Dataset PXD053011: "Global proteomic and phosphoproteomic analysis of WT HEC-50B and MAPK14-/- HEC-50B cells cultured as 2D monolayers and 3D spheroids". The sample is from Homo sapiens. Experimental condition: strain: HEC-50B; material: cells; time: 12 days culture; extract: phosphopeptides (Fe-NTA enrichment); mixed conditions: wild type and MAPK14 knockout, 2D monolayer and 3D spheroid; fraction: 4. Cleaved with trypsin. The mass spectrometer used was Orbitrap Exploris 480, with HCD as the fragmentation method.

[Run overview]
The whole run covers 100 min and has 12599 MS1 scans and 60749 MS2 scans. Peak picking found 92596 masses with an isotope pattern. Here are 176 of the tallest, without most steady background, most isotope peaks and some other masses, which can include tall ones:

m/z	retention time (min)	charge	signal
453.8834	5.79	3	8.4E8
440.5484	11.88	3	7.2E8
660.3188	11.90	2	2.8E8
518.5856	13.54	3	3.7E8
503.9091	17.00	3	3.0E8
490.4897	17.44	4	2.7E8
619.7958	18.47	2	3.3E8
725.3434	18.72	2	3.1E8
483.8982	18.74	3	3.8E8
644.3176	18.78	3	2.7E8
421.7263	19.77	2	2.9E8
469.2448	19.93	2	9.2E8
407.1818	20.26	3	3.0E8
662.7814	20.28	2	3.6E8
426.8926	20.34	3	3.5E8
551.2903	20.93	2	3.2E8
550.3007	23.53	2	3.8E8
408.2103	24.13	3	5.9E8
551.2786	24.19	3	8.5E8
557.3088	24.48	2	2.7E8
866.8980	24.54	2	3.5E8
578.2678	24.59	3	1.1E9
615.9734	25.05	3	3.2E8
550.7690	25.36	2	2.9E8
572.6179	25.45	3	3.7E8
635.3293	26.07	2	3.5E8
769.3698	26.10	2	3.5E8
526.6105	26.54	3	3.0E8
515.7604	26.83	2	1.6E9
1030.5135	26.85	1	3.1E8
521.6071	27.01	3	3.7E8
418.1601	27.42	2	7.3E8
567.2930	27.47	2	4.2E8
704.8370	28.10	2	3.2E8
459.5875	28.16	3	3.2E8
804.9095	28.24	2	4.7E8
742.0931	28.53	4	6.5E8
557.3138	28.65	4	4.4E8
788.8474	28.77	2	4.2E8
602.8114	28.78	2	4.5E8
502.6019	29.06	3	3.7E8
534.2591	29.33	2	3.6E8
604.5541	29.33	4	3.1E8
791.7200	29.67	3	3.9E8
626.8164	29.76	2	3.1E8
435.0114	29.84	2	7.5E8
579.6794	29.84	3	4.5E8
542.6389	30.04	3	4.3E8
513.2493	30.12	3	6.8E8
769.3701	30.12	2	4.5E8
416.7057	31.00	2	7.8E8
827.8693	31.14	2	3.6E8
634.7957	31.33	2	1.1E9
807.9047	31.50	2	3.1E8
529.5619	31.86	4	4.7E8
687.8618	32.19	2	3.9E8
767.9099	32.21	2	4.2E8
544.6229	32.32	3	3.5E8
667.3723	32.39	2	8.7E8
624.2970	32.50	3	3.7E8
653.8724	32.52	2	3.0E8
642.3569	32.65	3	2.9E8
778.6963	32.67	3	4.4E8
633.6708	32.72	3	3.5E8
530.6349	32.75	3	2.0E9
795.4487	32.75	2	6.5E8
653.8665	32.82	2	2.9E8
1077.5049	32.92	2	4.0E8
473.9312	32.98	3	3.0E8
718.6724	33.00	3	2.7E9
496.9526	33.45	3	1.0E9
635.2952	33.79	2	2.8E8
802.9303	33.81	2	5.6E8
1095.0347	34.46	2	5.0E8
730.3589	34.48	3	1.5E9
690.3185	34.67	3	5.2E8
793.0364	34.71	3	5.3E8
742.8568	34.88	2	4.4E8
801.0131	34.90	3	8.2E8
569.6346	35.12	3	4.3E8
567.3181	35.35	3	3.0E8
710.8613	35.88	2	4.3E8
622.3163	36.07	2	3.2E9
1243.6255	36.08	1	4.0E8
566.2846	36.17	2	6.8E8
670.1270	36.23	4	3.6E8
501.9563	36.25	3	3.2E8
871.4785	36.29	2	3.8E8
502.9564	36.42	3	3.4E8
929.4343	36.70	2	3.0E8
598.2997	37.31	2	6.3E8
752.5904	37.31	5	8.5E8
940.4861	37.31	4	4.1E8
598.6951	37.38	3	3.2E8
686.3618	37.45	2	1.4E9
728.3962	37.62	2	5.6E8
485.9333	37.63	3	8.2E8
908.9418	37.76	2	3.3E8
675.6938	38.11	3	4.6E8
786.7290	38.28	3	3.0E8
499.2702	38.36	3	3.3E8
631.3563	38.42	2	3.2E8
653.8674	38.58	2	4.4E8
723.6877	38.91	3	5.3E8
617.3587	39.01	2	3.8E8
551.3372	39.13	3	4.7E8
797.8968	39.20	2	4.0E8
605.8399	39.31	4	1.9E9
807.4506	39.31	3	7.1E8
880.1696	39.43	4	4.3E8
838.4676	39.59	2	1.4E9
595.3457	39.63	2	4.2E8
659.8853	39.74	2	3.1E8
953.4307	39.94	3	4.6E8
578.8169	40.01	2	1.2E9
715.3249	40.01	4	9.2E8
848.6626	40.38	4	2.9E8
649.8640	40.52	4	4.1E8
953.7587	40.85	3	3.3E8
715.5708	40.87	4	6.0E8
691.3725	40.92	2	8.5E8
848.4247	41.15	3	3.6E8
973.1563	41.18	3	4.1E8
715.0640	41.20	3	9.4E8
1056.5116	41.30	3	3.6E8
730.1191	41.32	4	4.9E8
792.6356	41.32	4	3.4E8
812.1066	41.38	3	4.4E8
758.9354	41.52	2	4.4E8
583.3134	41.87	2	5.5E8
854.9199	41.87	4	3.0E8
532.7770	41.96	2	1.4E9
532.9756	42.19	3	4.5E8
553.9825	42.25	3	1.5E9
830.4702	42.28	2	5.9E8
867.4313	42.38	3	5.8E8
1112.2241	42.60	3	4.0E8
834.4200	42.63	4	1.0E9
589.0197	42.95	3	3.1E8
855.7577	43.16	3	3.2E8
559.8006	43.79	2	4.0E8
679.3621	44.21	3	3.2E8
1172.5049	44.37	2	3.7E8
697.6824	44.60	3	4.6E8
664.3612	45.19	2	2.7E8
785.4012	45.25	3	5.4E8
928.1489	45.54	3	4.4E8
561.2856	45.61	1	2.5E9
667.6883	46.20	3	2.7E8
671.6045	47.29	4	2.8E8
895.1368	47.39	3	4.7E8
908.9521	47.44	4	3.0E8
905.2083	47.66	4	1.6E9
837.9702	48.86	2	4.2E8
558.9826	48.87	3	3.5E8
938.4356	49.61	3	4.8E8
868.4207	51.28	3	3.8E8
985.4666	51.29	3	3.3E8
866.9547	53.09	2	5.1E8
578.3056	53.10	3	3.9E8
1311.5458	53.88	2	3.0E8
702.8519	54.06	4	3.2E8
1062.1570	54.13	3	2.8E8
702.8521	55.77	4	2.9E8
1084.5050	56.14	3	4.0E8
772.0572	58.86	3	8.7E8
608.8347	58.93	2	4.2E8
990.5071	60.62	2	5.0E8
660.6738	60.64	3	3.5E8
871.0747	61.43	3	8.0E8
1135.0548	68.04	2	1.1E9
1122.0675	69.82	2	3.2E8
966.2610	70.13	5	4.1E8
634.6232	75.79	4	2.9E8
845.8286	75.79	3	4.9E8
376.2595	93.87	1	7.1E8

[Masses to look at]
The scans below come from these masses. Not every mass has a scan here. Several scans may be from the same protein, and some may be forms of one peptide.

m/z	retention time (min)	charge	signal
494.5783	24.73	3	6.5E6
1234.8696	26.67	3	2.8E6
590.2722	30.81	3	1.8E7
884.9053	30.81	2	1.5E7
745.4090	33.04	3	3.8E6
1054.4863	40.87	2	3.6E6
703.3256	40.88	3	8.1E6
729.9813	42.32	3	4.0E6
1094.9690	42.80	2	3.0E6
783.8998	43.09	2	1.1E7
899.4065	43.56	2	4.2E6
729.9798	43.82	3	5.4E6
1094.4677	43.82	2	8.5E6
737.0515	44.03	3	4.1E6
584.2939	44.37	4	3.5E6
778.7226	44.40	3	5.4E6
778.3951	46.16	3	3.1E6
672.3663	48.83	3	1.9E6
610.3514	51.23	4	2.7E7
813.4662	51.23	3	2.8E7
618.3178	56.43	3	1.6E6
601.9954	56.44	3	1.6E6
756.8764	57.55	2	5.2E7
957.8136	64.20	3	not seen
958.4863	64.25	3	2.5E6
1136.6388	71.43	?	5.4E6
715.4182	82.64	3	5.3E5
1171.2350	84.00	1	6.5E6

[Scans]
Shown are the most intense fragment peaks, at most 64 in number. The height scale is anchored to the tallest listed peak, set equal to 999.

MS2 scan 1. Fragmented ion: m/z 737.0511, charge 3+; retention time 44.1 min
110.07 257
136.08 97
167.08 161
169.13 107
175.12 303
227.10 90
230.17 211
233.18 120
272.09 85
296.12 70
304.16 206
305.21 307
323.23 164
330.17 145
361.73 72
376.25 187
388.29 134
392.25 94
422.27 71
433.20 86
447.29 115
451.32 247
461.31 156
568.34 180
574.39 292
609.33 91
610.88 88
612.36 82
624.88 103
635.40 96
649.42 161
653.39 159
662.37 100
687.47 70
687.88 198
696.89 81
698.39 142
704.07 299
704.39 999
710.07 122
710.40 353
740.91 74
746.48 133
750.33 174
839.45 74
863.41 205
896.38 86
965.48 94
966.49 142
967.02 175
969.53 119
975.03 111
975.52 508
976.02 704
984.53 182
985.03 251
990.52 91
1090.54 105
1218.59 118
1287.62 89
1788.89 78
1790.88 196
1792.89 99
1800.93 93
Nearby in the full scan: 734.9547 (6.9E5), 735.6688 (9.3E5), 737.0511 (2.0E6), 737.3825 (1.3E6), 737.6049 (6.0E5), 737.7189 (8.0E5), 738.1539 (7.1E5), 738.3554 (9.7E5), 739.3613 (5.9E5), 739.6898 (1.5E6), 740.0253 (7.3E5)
Peak labels:
- 175.12: y1
- 304.16: y2
- 305.21: tag ion
- 392.25: b1
- 433.20: y3
- 447.29: b3-H3PO4(2+)
- 568.34: b5-H3PO4(2+)
- 624.88: b6-H3PO4(2+)
- 704.39: p-H3PO4(3+)
- 750.33: y6
- 863.41: y7
- 1090.54: y9
- 1218.59: y10
- 1287.62: y11-H3PO4
Possible sequences:
1) (tmtpro)-SK(tmtpro)S(ph)QNILSTEEER (prob. 0.98)
From: MFS-type transporter SLC18B1 (SLC18B1, Q6NT16)

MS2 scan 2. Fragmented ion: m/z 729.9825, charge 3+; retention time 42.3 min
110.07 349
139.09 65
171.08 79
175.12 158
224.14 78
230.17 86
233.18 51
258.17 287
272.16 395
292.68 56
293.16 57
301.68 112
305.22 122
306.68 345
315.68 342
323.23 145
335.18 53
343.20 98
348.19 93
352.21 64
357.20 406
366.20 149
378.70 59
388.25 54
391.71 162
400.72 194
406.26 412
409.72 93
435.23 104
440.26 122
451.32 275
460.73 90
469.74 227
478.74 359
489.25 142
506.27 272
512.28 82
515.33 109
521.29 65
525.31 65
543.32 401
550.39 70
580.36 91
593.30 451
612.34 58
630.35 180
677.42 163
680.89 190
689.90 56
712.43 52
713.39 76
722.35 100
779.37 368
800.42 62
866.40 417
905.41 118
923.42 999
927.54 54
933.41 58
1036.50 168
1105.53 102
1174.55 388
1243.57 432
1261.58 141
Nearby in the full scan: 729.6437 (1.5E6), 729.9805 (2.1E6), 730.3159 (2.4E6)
Peak labels:
- 110.07: imm. H
- 175.12: y1
- 272.16: b2(2+)
- 305.22: tag ion
- 306.68: b3-H2O(2+)
- 315.68: b3(2+)
- 357.20: b4-H3PO4(2+)
- 400.72: b5-H3PO4(2+)
- 406.26: b1
- 489.25: y4-NH3
- 506.27: y4
- 515.33: a2
- 525.31: b2-H2O
- 543.32: b2
- 593.30: y5
- 612.34: b3-H2O
- 630.35: b3
- 713.39: b4-H3PO4
- 722.35: y6
- 779.37: y7
- 800.42: b5-H3PO4
- 866.40: y8
- 905.41: y9-H2O
- 923.42: y9
- 1036.50: y10
- 1105.53: y11-H3PO4
Possible sequences:
1) (tmtpro)-THST(ph)SSS(ph)LGSGESPFSR (prob. 0.30)
2) (tmtpro)-THSTS(ph)SS(ph)LGSGESPFSR (prob. 0.30)
3) (tmtpro)-THSTSS(ph)S(ph)LGSGESPFSR (prob. 0.20)
4) (tmtpro)-THST(ph)SS(ph)SLGSGESPFSR (prob. 0.10)
The fragments leave the site open.
From: Protein NDRG3 (NDRG3, Q9UGV2)

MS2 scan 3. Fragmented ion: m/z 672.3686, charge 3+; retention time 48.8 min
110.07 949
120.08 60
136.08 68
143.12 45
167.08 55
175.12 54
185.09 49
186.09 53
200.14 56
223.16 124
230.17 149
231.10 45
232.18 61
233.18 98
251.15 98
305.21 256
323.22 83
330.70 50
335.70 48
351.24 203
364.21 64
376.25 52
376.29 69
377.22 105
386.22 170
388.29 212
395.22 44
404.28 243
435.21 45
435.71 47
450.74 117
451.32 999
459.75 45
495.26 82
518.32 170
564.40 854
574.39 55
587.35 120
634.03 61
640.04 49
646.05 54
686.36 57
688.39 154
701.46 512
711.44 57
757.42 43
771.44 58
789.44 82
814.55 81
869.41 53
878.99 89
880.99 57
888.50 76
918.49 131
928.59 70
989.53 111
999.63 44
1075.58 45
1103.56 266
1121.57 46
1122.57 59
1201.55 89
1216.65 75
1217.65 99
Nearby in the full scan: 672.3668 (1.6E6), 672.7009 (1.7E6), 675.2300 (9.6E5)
Peak labels:
- 110.07: imm. H
- 186.09: int(AN)
- 223.16: int(IH-CO)
- 231.10: int(TE)
- 251.15: int(IH)
- 305.21: tag ion
- 351.24: y3(2+)
- 376.29: a1
- 404.28: b1
- 451.32: y1
- 518.32: b2
- 564.40: y2
- 587.35: b3-H3PO4
- 688.39: b4-H3PO4
- 701.46: y3
- 757.42: y11-H3PO4(2+)
- 789.44: b5-H3PO4
- 814.55: y4
- 869.41: b5-H2O
- 918.49: b6-H3PO4
- 928.59: y5
- 989.53: b7-H3PO4
- 999.63: y6
- 1103.56: b8-H3PO4
- 1201.55: b8
- 1216.65: b9-H3PO4
- 1217.65: b9-H3PO4 iso1
Possible sequences:
1) (tmtpro)-VNS(ph)TTEANIHLK(tmtpro) (prob. 0.75)
2) (tmtpro)-VNST(ph)TEANIHLK(tmtpro) (prob. 0.20)
3) (tmtpro)-VNSTT(ph)EANIHLK(tmtpro) (prob. 0.05)
The fragments leave the site open.
From: Protein moonraker (KIAA0753, Q2KHM9)

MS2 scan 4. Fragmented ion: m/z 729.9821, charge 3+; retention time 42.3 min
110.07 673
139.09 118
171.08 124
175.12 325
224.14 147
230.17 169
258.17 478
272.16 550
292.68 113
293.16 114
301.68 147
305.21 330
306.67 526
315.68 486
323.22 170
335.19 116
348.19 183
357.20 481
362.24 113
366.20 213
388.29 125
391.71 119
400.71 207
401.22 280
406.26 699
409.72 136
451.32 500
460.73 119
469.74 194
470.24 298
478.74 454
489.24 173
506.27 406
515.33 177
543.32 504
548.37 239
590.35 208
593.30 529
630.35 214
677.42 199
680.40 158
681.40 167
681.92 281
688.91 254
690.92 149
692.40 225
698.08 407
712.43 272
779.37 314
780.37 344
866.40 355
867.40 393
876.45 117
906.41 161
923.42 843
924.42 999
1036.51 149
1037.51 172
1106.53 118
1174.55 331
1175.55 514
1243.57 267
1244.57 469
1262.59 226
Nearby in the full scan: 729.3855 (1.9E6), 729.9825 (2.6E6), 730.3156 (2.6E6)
Peak labels:
- 110.07: imm. H
- 175.12: y1
- 272.16: b2(2+)
- 305.21: tag ion
- 306.67: b3-H2O(2+)
- 315.68: b3(2+)
- 357.20: b4-H3PO4(2+)
- 400.71: b5-H3PO4(2+)
- 406.26: b1
- 489.24: y4-NH3
- 506.27: y4
- 515.33: a2
- 543.32: b2
- 593.30: y5
- 630.35: b3
- 779.37: y7
- 866.40: y8
- 867.40: y8 iso1
- 923.42: y9
- 1036.51: y10
- 1037.51: y10 iso1
Possible sequences:
1) (tmtpro)-THST(ph)SSS(ph)LGSGESPFSR (prob. 0.30)
2) (tmtpro)-THST(ph)SS(ph)SLGSGESPFSR (prob. 0.25)
3) (tmtpro)-THSTS(ph)SS(ph)LGSGESPFSR (prob. 0.15)
4) (tmtpro)-THSTS(ph)S(ph)SLGSGESPFSR (prob. 0.15)
The fragments leave the site open.
From: Protein NDRG3 (NDRG3, Q9UGV2)

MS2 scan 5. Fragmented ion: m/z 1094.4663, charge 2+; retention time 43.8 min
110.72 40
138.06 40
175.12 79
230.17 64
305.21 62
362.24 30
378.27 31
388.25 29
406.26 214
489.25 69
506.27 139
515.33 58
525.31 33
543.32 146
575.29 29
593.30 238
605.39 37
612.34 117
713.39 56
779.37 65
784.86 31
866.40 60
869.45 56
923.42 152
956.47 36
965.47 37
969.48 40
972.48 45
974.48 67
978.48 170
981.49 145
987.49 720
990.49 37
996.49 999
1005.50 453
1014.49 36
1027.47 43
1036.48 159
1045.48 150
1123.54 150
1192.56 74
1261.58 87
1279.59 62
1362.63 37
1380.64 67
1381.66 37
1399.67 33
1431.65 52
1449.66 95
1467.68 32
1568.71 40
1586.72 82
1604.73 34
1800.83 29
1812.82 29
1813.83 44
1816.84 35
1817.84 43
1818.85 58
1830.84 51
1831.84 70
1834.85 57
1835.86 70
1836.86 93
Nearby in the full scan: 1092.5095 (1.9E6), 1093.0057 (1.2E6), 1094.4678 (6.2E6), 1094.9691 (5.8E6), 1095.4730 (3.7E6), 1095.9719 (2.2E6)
Peak labels:
- 175.12: y1
- 305.21: tag ion
- 378.27: a1
- 406.26: b1
- 489.25: y4-NH3
- 506.27: y4
- 515.33: a2
- 525.31: b2-H2O
- 543.32: b2
- 575.29: y5-H2O
- 593.30: y5
- 612.34: b3-H3PO4
- 713.39: b4-H3PO4
- 779.37: y7
- 866.40: y8
- 923.42: y9
- 1045.48: p-H3PO4(2+)
- 1123.54: y11
- 1192.56: y12-H3PO4
- 1279.59: y13-H3PO4
- 1380.64: y14-H3PO4
Possible sequences:
1) (tmtpro)-THS(ph)TSS(ph)SLGSGESPFSR (prob. 0.85)
2) (tmtpro)-T(ph)HSTSS(ph)SLGSGESPFSR (prob. 0.05)
The fragments leave the site open.
From: Protein NDRG3 (NDRG3, Q9UGV2)

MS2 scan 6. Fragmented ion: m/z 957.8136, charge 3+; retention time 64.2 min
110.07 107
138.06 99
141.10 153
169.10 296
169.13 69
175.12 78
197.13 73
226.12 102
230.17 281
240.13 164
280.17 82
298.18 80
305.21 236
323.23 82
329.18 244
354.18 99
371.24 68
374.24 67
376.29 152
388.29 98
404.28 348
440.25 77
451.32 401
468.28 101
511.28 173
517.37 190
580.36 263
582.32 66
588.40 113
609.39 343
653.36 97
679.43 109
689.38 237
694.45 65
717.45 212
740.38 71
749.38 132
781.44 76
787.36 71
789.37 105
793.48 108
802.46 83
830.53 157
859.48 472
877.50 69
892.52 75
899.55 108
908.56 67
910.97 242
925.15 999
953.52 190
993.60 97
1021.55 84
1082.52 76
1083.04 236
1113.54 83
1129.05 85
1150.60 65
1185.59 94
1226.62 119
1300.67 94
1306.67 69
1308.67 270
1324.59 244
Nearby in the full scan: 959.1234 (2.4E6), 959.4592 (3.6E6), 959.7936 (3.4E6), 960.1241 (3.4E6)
Peak labels:
- 305.21: tag ion
- 376.29: a1
- 404.28: b1
- 451.32: y1
- 517.37: b2
- 588.40: b3
- 609.39: y3
- 717.45: b4
- 749.38: y12(2+)
- 781.44: y5
- 830.53: b5
- 910.97: b14-H3PO4(2+)
- 925.15: p-H3PO4(3+)
- 953.52: y7
- 993.60: b6
- 1083.04: b18-H3PO4(2+)
- 1129.05: y19-H3PO4(2+)
- 1185.59: y20-H3PO4(2+)
Possible sequences:
1) (tmtpro)-VLAELYVS(ph)DREGSDATGDGTK(tmtpro) (prob. 0.65)
2) (tmtpro)-VLAELYVSDREGS(ph)DATGDGTK(tmtpro) (prob. 0.30)
The fragments leave the site open.
From: Asparagine--tRNA ligase, cytoplasmic (NARS1, O43776)

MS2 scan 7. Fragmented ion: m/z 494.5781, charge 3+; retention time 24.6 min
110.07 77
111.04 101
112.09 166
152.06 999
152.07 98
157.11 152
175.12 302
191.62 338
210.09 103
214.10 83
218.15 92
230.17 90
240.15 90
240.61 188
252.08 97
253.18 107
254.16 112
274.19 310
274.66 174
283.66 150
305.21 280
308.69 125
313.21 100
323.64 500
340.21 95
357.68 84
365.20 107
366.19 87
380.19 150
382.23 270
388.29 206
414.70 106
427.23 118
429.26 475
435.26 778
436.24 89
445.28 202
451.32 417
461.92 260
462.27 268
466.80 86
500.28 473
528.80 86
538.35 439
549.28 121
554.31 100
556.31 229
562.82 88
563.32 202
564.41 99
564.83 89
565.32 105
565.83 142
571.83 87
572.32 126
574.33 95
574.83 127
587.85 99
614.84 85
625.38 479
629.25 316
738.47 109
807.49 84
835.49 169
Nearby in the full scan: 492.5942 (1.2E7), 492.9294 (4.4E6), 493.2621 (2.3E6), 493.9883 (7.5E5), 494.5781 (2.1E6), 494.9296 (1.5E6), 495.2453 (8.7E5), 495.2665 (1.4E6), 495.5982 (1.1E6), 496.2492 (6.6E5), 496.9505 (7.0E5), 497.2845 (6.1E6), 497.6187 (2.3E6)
Peak labels: no assignments
Possible sequences: no peptide assigned

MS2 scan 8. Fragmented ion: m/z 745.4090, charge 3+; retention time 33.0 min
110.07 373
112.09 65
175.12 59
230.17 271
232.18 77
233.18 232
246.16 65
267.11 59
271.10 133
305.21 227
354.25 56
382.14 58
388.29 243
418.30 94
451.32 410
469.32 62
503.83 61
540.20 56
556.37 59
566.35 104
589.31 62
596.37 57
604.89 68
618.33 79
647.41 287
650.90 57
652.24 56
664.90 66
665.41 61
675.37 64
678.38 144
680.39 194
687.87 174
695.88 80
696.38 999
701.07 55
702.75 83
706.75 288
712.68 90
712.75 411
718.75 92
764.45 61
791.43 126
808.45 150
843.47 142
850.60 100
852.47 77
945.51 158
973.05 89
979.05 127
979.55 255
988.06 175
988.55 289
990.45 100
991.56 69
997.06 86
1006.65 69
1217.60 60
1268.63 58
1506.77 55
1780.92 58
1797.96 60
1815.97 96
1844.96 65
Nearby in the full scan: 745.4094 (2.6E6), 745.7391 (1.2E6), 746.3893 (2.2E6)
Peak labels:
- 110.07: imm. H
- 305.21: tag ion
- 418.30: b1
- 451.32: y1
- 469.32: b3(2+)
- 503.83: b4-H3PO4(2+)
- 566.35: y2
- 596.37: b6-H3PO4(2+)
- 664.90: b7-H3PO4(2+)
- 680.39: y3
- 712.75: p-H3PO4(3+)
- 791.43: y4-NH3
- 808.45: y4
- 843.47: b10-H3PO4(2+)
- 850.60: b2
- 945.51: y5
- 1006.65: b4-H3PO4
Possible sequences:
1) (tmtpro)-LK(tmtpro)SS(ph)GQHQNDK(tmtpro) (prob. 0.80)
2) (tmtpro)-LK(tmtpro)S(ph)SGQHQNDK(tmtpro) (prob. 0.15)
The fragments leave the site open.
From: Basigin (BSG, P35613)

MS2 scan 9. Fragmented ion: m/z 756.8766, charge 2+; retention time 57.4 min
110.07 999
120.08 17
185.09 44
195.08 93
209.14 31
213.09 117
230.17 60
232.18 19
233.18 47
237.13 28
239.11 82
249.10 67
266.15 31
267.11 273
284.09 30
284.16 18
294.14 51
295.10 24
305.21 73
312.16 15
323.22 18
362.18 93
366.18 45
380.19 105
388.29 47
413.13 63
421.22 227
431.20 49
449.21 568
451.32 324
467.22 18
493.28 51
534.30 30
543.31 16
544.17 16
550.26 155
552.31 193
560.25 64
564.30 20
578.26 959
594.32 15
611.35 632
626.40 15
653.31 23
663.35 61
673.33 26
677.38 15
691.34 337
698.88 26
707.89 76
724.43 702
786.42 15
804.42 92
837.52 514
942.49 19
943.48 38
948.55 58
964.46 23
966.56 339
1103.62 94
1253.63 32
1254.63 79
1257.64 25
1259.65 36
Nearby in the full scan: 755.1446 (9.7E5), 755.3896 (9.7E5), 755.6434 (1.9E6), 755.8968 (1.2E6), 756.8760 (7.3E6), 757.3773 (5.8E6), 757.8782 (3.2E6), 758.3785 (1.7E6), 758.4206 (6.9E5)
Peak labels:
- 110.07: imm. H
- 209.14: int(VH-CO)
- 213.09: b2-H3PO4
- 237.13: int(VH)
- 239.11: int(HE-CO)
- 249.10: int(HE-H2O)
- 267.11: int(HE)
- 305.21: tag ion
- 312.16: b3-H3PO4
- 362.18: int(HEI-H2O)
- 366.18: int(VHE)
- 380.19: int(HEI)
- 449.21: b4-H3PO4
- 451.32: y1
- 467.22: int(TVHE)
- 493.28: int(HEIL)
- 543.31: y6-H2O(2+)
- 552.31: y6(2+)
- 578.26: b5-H3PO4
- 594.32: y2-NH3
- 611.35: y2
- 691.34: b6-H3PO4
- 707.89: p-H3PO4(2+)
- 724.43: y3
- 804.42: b7-H3PO4
- 837.52: y4
- 948.55: y5-H2O
- 964.46: b8-H3PO4
- 966.56: y5
- 1103.62: y6
Possible sequences:
1) (ac)-S(ph)TVHEILC(cam)K(tmtpro) (prob. 0.80)
2) (ac)-ST(ph)VHEILC(cam)K(tmtpro) (prob. 0.15)
The fragments leave the site open.
From: Annexin A2 (ANXA2, P07355) (or a close relative)

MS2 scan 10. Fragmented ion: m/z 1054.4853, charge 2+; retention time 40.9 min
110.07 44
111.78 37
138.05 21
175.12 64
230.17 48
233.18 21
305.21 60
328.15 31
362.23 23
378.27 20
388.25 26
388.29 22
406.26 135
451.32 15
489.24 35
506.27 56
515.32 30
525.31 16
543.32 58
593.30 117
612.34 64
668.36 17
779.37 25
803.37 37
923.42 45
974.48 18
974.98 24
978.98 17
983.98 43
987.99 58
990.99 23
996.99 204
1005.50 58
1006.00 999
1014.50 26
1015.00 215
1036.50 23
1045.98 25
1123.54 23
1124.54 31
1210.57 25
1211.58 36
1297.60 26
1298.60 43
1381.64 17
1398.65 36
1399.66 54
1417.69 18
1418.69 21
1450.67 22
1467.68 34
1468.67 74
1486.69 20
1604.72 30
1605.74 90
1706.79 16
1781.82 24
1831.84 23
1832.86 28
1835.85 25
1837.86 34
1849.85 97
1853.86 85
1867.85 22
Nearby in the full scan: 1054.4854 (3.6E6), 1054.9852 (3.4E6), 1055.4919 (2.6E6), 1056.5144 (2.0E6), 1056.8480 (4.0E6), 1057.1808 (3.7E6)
Relative to scan 5, the neutral mass is about 79.96 Da lighter. Recurring here: scan 5's b1, b2, y1, y4, y5, y7, y9 and y11.
Peak labels:
- 110.07: imm. H
- 175.12: y1
- 305.21: tag ion
- 378.27: a1
- 406.26: b1
- 489.24: y4-NH3
- 506.27: y4
- 515.32: a2
- 525.31: b2-H2O
- 543.32: b2
- 593.30: y5
- 612.34: b3-H3PO4
- 779.37: y7
- 923.42: y9
- 974.48: b7-H3PO4
- 1005.50: p-H3PO4(2+)
- 1036.50: y10
- 1045.98: p-NH3(2+)
- 1123.54: y11
- 1124.54: y11 iso1
- 1210.57: y12
- 1211.58: y12 iso1
- 1297.60: y13
- 1398.65: y14
- 1399.66: y14 iso1
- 1417.69: b12-H3PO4
- 1418.69: b12-H3PO4 iso1
- 1467.68: y15-H3PO4
- 1604.72: y16-H3PO4
Possible sequences:
1) (tmtpro)-THS(ph)TSSSLGSGESPFSR (prob. 0.98)
From: Protein NDRG3 (NDRG3, Q9UGV2)

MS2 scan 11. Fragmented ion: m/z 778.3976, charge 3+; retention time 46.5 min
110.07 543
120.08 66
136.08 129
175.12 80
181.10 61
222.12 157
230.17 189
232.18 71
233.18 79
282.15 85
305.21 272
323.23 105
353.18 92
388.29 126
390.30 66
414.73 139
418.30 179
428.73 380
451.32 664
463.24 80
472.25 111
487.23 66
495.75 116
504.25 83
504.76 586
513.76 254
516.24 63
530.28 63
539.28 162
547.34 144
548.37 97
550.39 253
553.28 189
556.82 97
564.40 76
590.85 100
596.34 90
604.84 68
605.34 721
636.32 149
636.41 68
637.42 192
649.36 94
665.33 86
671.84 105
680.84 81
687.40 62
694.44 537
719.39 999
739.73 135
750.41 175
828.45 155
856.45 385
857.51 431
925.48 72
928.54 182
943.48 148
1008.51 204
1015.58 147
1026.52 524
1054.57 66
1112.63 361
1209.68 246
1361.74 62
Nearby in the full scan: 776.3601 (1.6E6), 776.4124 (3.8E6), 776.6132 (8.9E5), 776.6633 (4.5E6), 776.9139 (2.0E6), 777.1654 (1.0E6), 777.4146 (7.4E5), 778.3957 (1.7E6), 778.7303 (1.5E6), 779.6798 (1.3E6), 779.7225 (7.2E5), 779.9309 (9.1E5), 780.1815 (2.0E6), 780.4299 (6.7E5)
Peak labels:
- 110.07: imm. H
- 136.08: imm. Y
- 282.15: int(PPS)
- 305.21: tag ion
- 353.18: int(PPSA)
- 390.30: a1
- 418.30: b1
- 428.73: b5(2+)
- 451.32: y1
- 463.24: b6-H2O(2+)
- 472.25: b6(2+)
- 513.76: b7-H3PO4(2+)
- 516.24: int(PPSAY)
- 547.34: b2
- 550.39: y2
- 556.82: y8(2+)
- 596.34: y9-H2O(2+)
- 605.34: y9(2+)
- 637.42: y3
- 694.44: y4
- 719.39: b4
- 828.45: a5
- 856.45: b5
- 857.51: y5
- 925.48: b6-H2O
- 928.54: y6
- 943.48: b6
- 1015.58: y7
- 1026.52: b7-H3PO4
- 1112.63: y8
- 1209.68: y9
Possible sequences:
1) (tmtpro)-LEGDHST(ph)PPSAYGSVK(tmtpro) (prob. 0.95)
From: Annexin A2 (ANXA2, P07355) (or a close relative)

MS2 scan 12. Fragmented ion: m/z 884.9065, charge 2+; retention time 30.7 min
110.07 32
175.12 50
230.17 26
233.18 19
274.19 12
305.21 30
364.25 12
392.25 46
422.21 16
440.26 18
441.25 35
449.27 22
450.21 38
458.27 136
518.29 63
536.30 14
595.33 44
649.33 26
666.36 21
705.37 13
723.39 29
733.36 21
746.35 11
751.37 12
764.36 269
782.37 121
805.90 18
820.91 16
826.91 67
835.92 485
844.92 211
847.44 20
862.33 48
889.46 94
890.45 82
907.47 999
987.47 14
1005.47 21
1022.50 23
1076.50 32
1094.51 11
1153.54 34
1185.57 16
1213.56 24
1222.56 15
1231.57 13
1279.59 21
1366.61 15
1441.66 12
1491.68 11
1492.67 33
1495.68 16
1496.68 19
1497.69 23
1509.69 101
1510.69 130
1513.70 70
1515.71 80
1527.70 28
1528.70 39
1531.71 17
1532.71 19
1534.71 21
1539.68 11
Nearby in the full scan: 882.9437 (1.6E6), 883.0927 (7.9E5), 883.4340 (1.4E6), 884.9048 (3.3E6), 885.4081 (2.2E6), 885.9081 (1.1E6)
Peak labels:
- 110.07: imm. H
- 175.12: y1
- 274.19: y2
- 305.21: tag ion
- 364.25: a1
- 392.25: b1
- 440.26: y4-H2O
- 441.25: y4-NH3
- 449.27: b2
- 450.21: int(PSGAH)
- 458.27: y4
- 518.29: b3-H3PO4
- 595.33: y5
- 649.33: b4-H3PO4
- 666.36: y6
- 723.39: y7
- 764.36: b5-H3PO4
- 835.92: p-H3PO4(2+)
- 862.33: b5
- 889.46: y9-H2O
- 890.45: y9-NH3
- 907.47: y9
- 1022.50: y10
- 1076.50: b9-H3PO4
- 1153.54: y11
- 1213.56: b10-H3PO4
- 1222.56: y12-H3PO4
- 1279.59: y13-H3PO4
Possible sequences:
1) (tmtpro)-SGS(ph)MDPSGAHPSVR (prob. 0.99)
From: KH domain-containing, RNA-binding, signal transduction-associated protein 1 (KHDRBS1, Q07666)

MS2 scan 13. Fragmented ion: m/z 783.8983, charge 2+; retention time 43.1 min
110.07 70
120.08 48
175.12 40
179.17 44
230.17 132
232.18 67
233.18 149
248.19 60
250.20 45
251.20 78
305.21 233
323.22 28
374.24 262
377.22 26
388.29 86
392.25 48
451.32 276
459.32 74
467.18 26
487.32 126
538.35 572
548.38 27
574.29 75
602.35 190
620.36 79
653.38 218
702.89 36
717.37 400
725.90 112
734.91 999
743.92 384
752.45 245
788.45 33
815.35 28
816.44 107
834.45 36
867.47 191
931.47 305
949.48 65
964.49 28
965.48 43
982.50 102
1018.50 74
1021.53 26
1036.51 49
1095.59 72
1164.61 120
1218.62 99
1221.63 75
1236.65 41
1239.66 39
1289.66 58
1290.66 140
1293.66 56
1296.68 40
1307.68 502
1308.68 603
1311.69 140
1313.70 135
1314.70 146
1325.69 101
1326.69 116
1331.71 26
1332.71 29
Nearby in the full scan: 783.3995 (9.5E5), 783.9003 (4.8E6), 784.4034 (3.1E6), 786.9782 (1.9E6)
Peak labels:
- 305.21: tag ion
- 451.32: y1
- 487.32: b2-H3PO4
- 538.35: y2
- 602.35: b3-H3PO4
- 653.38: y3
- 717.37: b4-H3PO4
- 734.91: p-H3PO4(2+)
- 752.45: y4
- 815.35: b4
- 816.44: b5-H3PO4
- 867.47: y5
- 931.47: b6-H3PO4
- 964.49: y6-H2O
- 965.48: y6-NH3
- 982.50: y6
- 1018.50: b7-H3PO4
- 1095.59: y7
Possible sequences:
1) (tmtpro)-S(ph)IDDVDSK(tmtpro) (prob. 0.99)
From: Phospholipase D1 (PLD1, Q13393)

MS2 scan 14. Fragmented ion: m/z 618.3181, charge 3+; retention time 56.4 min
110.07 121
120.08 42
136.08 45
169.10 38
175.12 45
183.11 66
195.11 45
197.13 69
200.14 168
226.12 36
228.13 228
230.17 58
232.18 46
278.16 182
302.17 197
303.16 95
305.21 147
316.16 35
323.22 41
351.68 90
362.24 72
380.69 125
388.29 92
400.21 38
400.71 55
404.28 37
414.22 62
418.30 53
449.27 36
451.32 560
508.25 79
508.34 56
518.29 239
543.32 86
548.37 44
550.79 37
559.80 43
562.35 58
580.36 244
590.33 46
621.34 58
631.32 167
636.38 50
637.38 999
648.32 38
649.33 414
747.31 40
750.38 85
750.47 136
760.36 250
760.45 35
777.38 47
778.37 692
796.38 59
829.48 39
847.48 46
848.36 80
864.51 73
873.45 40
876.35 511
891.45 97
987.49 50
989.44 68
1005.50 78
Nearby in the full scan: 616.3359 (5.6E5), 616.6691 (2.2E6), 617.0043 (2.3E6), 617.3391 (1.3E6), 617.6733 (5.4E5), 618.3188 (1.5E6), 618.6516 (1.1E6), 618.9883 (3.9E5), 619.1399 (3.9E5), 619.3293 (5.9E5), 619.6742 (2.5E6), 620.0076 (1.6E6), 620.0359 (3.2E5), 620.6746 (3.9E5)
Peak labels:
- 200.14: int(IN-CO)
- 228.13: int(IN)
- 305.21: tag ion
- 362.24: b1
- 449.27: b2
- 451.32: y1
- 518.29: b3-H3PO4
- 562.35: y2-H2O
- 580.36: y2
- 637.38: y3
- 649.33: b4-H3PO4
- 747.31: b4
- 750.47: y4
- 778.37: b5-H3PO4
- 847.48: y5-NH3
- 848.36: a5
- 864.51: y5
- 876.35: b5
- 891.45: b6-H3PO4
- 989.44: b6
- 1005.50: b7-H3PO4
Possible sequences:
1) (tmtpro)-GSS(ph)MEINLGEK(tmtpro) (prob. 0.95)
From: Cation channel sperm-associated auxiliary subunit zeta (CATSPERZ, Q9NTU4)

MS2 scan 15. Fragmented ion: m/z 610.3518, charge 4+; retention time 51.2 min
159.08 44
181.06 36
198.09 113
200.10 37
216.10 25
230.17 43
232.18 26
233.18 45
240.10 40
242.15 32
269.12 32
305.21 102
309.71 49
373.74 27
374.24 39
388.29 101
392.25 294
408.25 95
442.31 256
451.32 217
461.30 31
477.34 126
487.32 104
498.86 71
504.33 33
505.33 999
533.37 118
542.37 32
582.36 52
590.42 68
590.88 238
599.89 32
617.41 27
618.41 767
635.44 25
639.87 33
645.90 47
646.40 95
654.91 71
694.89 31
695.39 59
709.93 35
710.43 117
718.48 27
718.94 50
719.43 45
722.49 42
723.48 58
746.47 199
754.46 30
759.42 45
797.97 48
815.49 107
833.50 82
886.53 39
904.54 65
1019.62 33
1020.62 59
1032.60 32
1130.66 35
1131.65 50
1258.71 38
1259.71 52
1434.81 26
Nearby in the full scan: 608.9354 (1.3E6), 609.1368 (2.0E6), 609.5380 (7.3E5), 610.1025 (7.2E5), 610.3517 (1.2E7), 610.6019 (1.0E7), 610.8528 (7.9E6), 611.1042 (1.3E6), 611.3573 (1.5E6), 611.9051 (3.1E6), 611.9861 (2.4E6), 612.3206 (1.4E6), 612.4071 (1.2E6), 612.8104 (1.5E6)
Peak labels:
- 159.08: int(SA)
- 198.09: int(QS-H2O)
- 200.10: int(AQ)
- 216.10: int(QS)
- 242.15: int(IQ)
- 305.21: tag ion
- 392.25: b1
- 442.31: y2(2+)
- 451.32: y1
- 477.34: a2
- 487.32: b2-H2O
- 498.86: y3(2+)
- 505.33: b2
- 533.37: y4-H3PO4(2+)
- 582.36: y4(2+)
- 590.42: a3
- 590.88: y5-H3PO4(2+)
- 618.41: b3
- 639.87: y5(2+)
- 654.91: y6-H3PO4(2+)
- 694.89: y6-H2O(2+)
- 695.39: y6-NH3(2+)
- 718.48: a4
- 718.94: y7-H3PO4(2+)
- 746.47: b4
- 754.46: y8-H3PO4(2+)
- 759.42: y7-NH3(2+)
- 797.97: y9-H3PO4(2+)
- 815.49: b5-H2O
- 833.50: b5
- 886.53: b6-H2O
- 904.54: b6
- 1032.60: b7
Possible sequences:
1) (tmtpro)-SIIQSAQQDS(ph)IK(tmtpro)K(tmtpro) (prob. 0.99)
From: Stalled ribosome sensor GCN1 (GCN1, Q92616)

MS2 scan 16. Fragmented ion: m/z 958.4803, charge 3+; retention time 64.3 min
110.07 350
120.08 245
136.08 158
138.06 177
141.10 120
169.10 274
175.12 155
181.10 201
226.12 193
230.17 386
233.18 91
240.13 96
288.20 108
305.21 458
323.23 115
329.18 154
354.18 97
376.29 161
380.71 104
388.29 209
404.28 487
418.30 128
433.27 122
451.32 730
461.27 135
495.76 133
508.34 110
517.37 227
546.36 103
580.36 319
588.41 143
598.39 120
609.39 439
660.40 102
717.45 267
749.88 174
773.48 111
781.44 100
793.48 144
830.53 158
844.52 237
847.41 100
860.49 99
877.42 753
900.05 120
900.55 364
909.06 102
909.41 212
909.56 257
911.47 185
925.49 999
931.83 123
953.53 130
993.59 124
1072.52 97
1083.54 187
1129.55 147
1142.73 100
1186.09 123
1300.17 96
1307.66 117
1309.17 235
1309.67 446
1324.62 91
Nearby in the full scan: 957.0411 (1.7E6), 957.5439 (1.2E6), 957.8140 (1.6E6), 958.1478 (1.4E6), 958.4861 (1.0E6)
Peak labels:
- 136.08: imm. Y
- 305.21: tag ion
- 376.29: a1
- 404.28: b1
- 451.32: y1
- 517.37: b2
- 588.41: b3
- 609.39: y3
- 717.45: b4
- 781.44: y5
- 830.53: b5
- 953.53: y7
- 993.59: b6
- 1324.62: y11-NH3
Possible sequences:
1) (tmtpro)-VLAELYVS(ph)DREGSDATGDGTK(tmtpro) via the M+2 peak (prob. 0.70)
2) (tmtpro)-VLAELYVSDREGS(ph)DATGDGTK(tmtpro) via the M+2 peak (prob. 0.20)
The fragments leave the site open.
From: Asparagine--tRNA ligase, cytoplasmic (NARS1, O43776)

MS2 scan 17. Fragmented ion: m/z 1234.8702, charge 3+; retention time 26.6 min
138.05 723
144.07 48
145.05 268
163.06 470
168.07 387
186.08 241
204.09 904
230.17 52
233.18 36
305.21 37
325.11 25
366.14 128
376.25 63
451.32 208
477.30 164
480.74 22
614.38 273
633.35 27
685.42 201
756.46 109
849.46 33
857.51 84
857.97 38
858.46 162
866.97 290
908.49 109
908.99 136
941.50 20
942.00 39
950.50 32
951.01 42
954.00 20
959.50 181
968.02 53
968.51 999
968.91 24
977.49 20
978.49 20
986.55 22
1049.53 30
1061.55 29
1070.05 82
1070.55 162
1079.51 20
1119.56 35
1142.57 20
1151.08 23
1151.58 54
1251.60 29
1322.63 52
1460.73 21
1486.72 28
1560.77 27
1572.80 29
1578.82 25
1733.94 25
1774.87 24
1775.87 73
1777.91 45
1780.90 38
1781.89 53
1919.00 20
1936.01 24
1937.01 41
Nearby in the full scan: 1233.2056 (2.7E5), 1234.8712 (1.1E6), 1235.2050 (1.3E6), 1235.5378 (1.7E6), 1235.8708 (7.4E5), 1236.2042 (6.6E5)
Peak labels: no assignments
Possible sequences: none found

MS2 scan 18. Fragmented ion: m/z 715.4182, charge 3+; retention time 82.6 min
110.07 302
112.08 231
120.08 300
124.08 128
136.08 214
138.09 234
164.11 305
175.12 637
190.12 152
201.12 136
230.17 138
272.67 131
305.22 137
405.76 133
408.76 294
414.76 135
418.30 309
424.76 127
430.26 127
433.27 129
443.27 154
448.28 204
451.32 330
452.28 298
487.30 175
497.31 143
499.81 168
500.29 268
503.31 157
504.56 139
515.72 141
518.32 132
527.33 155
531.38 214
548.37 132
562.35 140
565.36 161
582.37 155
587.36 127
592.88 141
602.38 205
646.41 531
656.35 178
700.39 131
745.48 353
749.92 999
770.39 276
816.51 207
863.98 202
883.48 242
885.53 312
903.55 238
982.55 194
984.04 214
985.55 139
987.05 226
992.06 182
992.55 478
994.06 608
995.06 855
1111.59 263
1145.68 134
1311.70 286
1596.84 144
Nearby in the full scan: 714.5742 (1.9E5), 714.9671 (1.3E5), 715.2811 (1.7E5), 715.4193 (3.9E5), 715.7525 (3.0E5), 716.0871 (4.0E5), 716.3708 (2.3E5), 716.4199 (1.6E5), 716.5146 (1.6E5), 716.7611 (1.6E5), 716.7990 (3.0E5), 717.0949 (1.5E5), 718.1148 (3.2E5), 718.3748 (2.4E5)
Peak labels:
- 175.12: y1
- 201.12: int(SL)
- 272.67: y4(2+)
- 305.22: tag ion
- 418.30: b1
- 500.29: y8(2+)
- 531.38: b2
- 646.41: b3
- 656.35: y5-NH3
- 700.39: y12(2+)
- 745.48: b4
- 749.92: y13(2+)
- 770.39: y6-NH3
- 816.51: b5
- 863.98: y15(2+)
- 883.48: y7-NH3
- 885.53: b6-H2O
- 903.55: b6
- 982.55: y8-NH3
- 1111.59: y9-NH3
- 1145.68: b8
- 1311.70: y11-NH3
- 1596.84: y14-NH3
Possible sequences:
1) (tmtpro)-ILDVASLEVLNEVNRR (prob. 0.99)
From: Stalled ribosome sensor GCN1 (GCN1, Q92616)

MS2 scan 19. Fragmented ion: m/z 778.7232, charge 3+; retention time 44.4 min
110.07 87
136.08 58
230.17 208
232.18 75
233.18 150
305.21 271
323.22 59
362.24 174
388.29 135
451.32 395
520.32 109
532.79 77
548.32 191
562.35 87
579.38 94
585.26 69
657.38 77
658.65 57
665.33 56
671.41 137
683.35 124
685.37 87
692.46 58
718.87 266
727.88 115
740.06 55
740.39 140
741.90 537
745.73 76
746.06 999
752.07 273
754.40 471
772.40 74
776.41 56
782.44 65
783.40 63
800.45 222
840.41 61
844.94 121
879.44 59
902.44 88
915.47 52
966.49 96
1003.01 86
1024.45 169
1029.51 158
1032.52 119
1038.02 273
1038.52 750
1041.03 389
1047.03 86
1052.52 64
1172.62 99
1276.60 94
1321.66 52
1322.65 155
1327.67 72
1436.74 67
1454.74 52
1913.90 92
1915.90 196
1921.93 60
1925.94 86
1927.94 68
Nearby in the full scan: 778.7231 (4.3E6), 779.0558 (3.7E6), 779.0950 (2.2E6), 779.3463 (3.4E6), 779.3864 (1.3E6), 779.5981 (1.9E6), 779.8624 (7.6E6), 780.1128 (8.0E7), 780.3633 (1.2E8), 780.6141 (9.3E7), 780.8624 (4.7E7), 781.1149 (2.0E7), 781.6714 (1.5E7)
Peak labels:
- 110.07: imm. H
- 136.08: imm. Y
- 305.21: tag ion
- 362.24: b1
- 451.32: y1
- 520.32: a2
- 532.79: b7-H3PO4(2+)
- 548.32: b2
- 657.38: a3
- 671.41: y3
- 685.37: b3
- 718.87: b11-H3PO4(2+)
- 741.90: y11(2+)
- 746.06: p-H3PO4(3+)
- 754.40: b4-H3PO4
- 776.41: y12-H3PO4(2+)
- 782.44: y4-H2O
- 783.40: b12-H3PO4(2+)
- 800.45: y4
- 844.94: y13-H3PO4(2+)
- 915.47: y5
- 1172.62: y8
- 1436.74: b11-H3PO4
Possible sequences:
1) (tmtpro)-GWHS(ph)PGRGSLDEGYK(tmtpro) (prob. 0.99)
From: Cation channel sperm-associated auxiliary subunit zeta (CATSPERZ, Q9NTU4)

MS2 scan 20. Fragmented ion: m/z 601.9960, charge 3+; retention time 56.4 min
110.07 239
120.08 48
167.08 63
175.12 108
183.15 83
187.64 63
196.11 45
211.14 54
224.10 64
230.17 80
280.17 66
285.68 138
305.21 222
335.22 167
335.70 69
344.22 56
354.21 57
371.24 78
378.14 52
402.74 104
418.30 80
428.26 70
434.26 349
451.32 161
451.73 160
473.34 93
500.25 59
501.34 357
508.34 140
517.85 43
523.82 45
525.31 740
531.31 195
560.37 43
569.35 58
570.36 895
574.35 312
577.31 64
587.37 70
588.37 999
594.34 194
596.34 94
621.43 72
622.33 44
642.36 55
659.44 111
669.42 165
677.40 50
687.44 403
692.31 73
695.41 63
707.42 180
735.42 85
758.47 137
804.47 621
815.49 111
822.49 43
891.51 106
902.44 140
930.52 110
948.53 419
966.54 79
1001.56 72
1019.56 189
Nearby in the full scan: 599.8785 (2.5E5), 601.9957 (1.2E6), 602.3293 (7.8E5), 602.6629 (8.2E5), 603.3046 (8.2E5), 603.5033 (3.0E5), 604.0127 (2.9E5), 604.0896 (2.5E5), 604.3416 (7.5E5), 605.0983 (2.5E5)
Peak labels:
- 175.12: y1
- 183.15: int(PL-CO)
- 211.14: int(PL)
- 305.21: tag ion
- 354.21: y3-NH3
- 371.24: y3
- 378.14: int(PLS(ph))
- 402.74: y8-H3PO4(2+)
- 428.26: y4
- 451.73: y8(2+)
- 473.34: a2
- 501.34: b2
- 525.31: y5
- 560.37: a3
- 570.36: b3-H2O
- 588.37: b3
- 594.34: y6-H3PO4
- 659.44: a4
- 669.42: b4-H2O
- 687.44: b4
- 692.31: y6
- 707.42: y7-H3PO4
- 758.47: b5
- 804.47: y8-H3PO4
- 815.49: b6
- 891.51: y9-H3PO4
- 948.53: y10-H3PO4
- 1019.56: y11-H3PO4
Possible sequences:
1) (tmtpro)-PVSVAGSPLS(ph)PGPVR (prob. 0.99)
From: Insulin receptor substrate 2 (IRS2, Q9Y4H2)

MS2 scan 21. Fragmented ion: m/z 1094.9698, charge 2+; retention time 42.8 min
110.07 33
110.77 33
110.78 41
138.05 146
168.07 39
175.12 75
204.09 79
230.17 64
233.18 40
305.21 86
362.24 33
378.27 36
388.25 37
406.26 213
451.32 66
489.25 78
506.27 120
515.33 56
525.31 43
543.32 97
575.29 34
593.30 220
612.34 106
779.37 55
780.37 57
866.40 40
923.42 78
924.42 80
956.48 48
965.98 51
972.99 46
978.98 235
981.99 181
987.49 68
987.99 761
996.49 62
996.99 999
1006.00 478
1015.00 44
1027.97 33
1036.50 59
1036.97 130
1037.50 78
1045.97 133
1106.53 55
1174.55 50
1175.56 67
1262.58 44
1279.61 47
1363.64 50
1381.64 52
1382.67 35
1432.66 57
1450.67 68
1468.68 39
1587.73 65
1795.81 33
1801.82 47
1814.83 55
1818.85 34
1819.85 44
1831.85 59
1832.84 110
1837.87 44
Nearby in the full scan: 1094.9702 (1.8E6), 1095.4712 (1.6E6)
Peak labels:
- 110.07: imm. H
- 175.12: y1
- 305.21: tag ion
- 378.27: a1
- 406.26: b1
- 489.25: y4-NH3
- 506.27: y4
- 515.33: a2
- 525.31: b2-H2O
- 543.32: b2
- 575.29: y5-H2O
- 593.30: y5
- 612.34: b3-H3PO4
- 779.37: y7
- 780.37: y7 iso1
- 866.40: y8
- 923.42: y9
- 924.42: y9 iso1
- 1036.50: y10
- 1037.50: y10 iso1
Possible sequences:
1) (tmtpro)-THS(ph)TSSS(ph)LGSGESPFSR via the M+1 peak (prob. 0.30)
2) (tmtpro)-THS(ph)TSS(ph)SLGSGESPFSR via the M+1 peak (prob. 0.25)
3) (tmtpro)-THS(ph)TS(ph)SSLGSGESPFSR via the M+1 peak (prob. 0.20)
4) (tmtpro)-THST(ph)SSS(ph)LGSGESPFSR via the M+1 peak (prob. 0.05)
The fragments leave the site open.
From: Protein NDRG3 (NDRG3, Q9UGV2), if the peptide is right

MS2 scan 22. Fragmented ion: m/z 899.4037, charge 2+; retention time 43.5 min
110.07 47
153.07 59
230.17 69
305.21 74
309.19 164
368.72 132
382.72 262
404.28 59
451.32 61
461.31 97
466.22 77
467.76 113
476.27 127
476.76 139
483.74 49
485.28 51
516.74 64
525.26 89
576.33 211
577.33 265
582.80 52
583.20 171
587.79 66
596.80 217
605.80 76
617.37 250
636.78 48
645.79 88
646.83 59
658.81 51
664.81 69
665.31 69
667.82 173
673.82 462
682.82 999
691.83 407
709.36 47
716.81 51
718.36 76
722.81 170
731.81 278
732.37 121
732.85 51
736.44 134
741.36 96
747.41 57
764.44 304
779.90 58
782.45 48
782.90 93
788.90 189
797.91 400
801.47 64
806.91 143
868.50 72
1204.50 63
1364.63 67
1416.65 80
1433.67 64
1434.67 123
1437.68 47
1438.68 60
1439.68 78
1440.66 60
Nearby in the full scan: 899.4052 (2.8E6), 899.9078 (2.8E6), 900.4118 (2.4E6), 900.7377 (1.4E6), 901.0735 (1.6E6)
Peak labels: no assignments
Possible sequences: no confident match

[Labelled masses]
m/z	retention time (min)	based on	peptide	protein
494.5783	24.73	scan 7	no label	-
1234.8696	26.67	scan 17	no label	-
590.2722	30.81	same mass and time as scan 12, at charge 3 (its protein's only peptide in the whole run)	(tmtpro)-SGS(ph)MDPSGAHPSVR	KHDRBS1 (rests on one peptide)
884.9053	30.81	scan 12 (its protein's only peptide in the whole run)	(tmtpro)-SGS(ph)MDPSGAHPSVR	KHDRBS1 (rests on one peptide)
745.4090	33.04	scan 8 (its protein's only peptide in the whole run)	(tmtpro)-LK(tmtpro)SS(ph)GQHQNDK(tmtpro) (site uncertain)	BSG (rests on one peptide)
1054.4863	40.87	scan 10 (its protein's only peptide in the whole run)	(tmtpro)-THS(ph)TSSSLGSGESPFSR	NDRG3 (rests on one peptide)
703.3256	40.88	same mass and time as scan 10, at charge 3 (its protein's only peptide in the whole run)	(tmtpro)-THS(ph)TSSSLGSGESPFSR	NDRG3 (rests on one peptide)
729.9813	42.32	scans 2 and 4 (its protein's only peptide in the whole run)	(tmtpro)-THST(ph)SSS(ph)LGSGESPFSR (site uncertain)	NDRG3 (rests on one peptide)
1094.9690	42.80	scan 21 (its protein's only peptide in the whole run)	(tmtpro)-THS(ph)TSSS(ph)LGSGESPFSR via the M+1 peak (only a guess)	NDRG3, if the peptide is right (rests on one peptide)
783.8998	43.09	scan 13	(tmtpro)-S(ph)IDDVDSK(tmtpro)	PLD1
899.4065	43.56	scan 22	no label	-
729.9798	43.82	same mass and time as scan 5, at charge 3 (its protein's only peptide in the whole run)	(tmtpro)-THS(ph)TSS(ph)SLGSGESPFSR (site uncertain)	NDRG3 (rests on one peptide)
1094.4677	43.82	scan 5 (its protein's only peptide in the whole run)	(tmtpro)-THS(ph)TSS(ph)SLGSGESPFSR (site uncertain)	NDRG3 (rests on one peptide)
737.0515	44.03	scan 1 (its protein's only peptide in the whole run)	(tmtpro)-SK(tmtpro)S(ph)QNILSTEEER	SLC18B1 (rests on one peptide)
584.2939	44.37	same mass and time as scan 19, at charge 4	(tmtpro)-GWHS(ph)PGRGSLDEGYK(tmtpro)	CATSPERZ
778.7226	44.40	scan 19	(tmtpro)-GWHS(ph)PGRGSLDEGYK(tmtpro)	CATSPERZ
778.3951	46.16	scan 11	(tmtpro)-LEGDHST(ph)PPSAYGSVK(tmtpro)	ANXA2 (or a close relative)
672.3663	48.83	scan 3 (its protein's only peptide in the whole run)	(tmtpro)-VNS(ph)TTEANIHLK(tmtpro) (site uncertain)	KIAA0753 (rests on one peptide)
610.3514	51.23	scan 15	(tmtpro)-SIIQSAQQDS(ph)IK(tmtpro)K(tmtpro)	GCN1
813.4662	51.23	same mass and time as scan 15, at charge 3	(tmtpro)-SIIQSAQQDS(ph)IK(tmtpro)K(tmtpro)	GCN1
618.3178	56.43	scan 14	(tmtpro)-GSS(ph)MEINLGEK(tmtpro)	CATSPERZ
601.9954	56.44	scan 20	(tmtpro)-PVSVAGSPLS(ph)PGPVR	IRS2
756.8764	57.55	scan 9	(ac)-S(ph)TVHEILC(cam)K(tmtpro) (site uncertain)	ANXA2 (or a close relative)
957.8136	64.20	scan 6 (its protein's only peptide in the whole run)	(tmtpro)-VLAELYVS(ph)DREGSDATGDGTK(tmtpro) (site uncertain)	NARS1 (rests on one peptide)
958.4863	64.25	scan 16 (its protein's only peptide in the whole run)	(tmtpro)-VLAELYVS(ph)DREGSDATGDGTK(tmtpro) via the M+2 peak (site uncertain)	NARS1 (rests on one peptide)
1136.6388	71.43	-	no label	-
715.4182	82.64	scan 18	(tmtpro)-ILDVASLEVLNEVNRR	GCN1
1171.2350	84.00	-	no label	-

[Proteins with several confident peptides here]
- Scans 9 and 11: 2 peptides of Annexin A2 (ANXA2, P07355). These scans cover residues 2-10 and 13-28 of its 339 residues. Each could also come from a close relative.
- Scans 14 and 19: 2 peptides of Cation channel sperm-associated auxiliary subunit zeta (CATSPERZ, Q9NTU4). These scans cover residues 64-78 and 99-109 of its 200 residues.
- Scans 15 and 18: 2 peptides of Stalled ribosome sensor GCN1 (GCN1, Q92616). These scans cover residues 777-789 and 2635-2650 of its 2671 residues.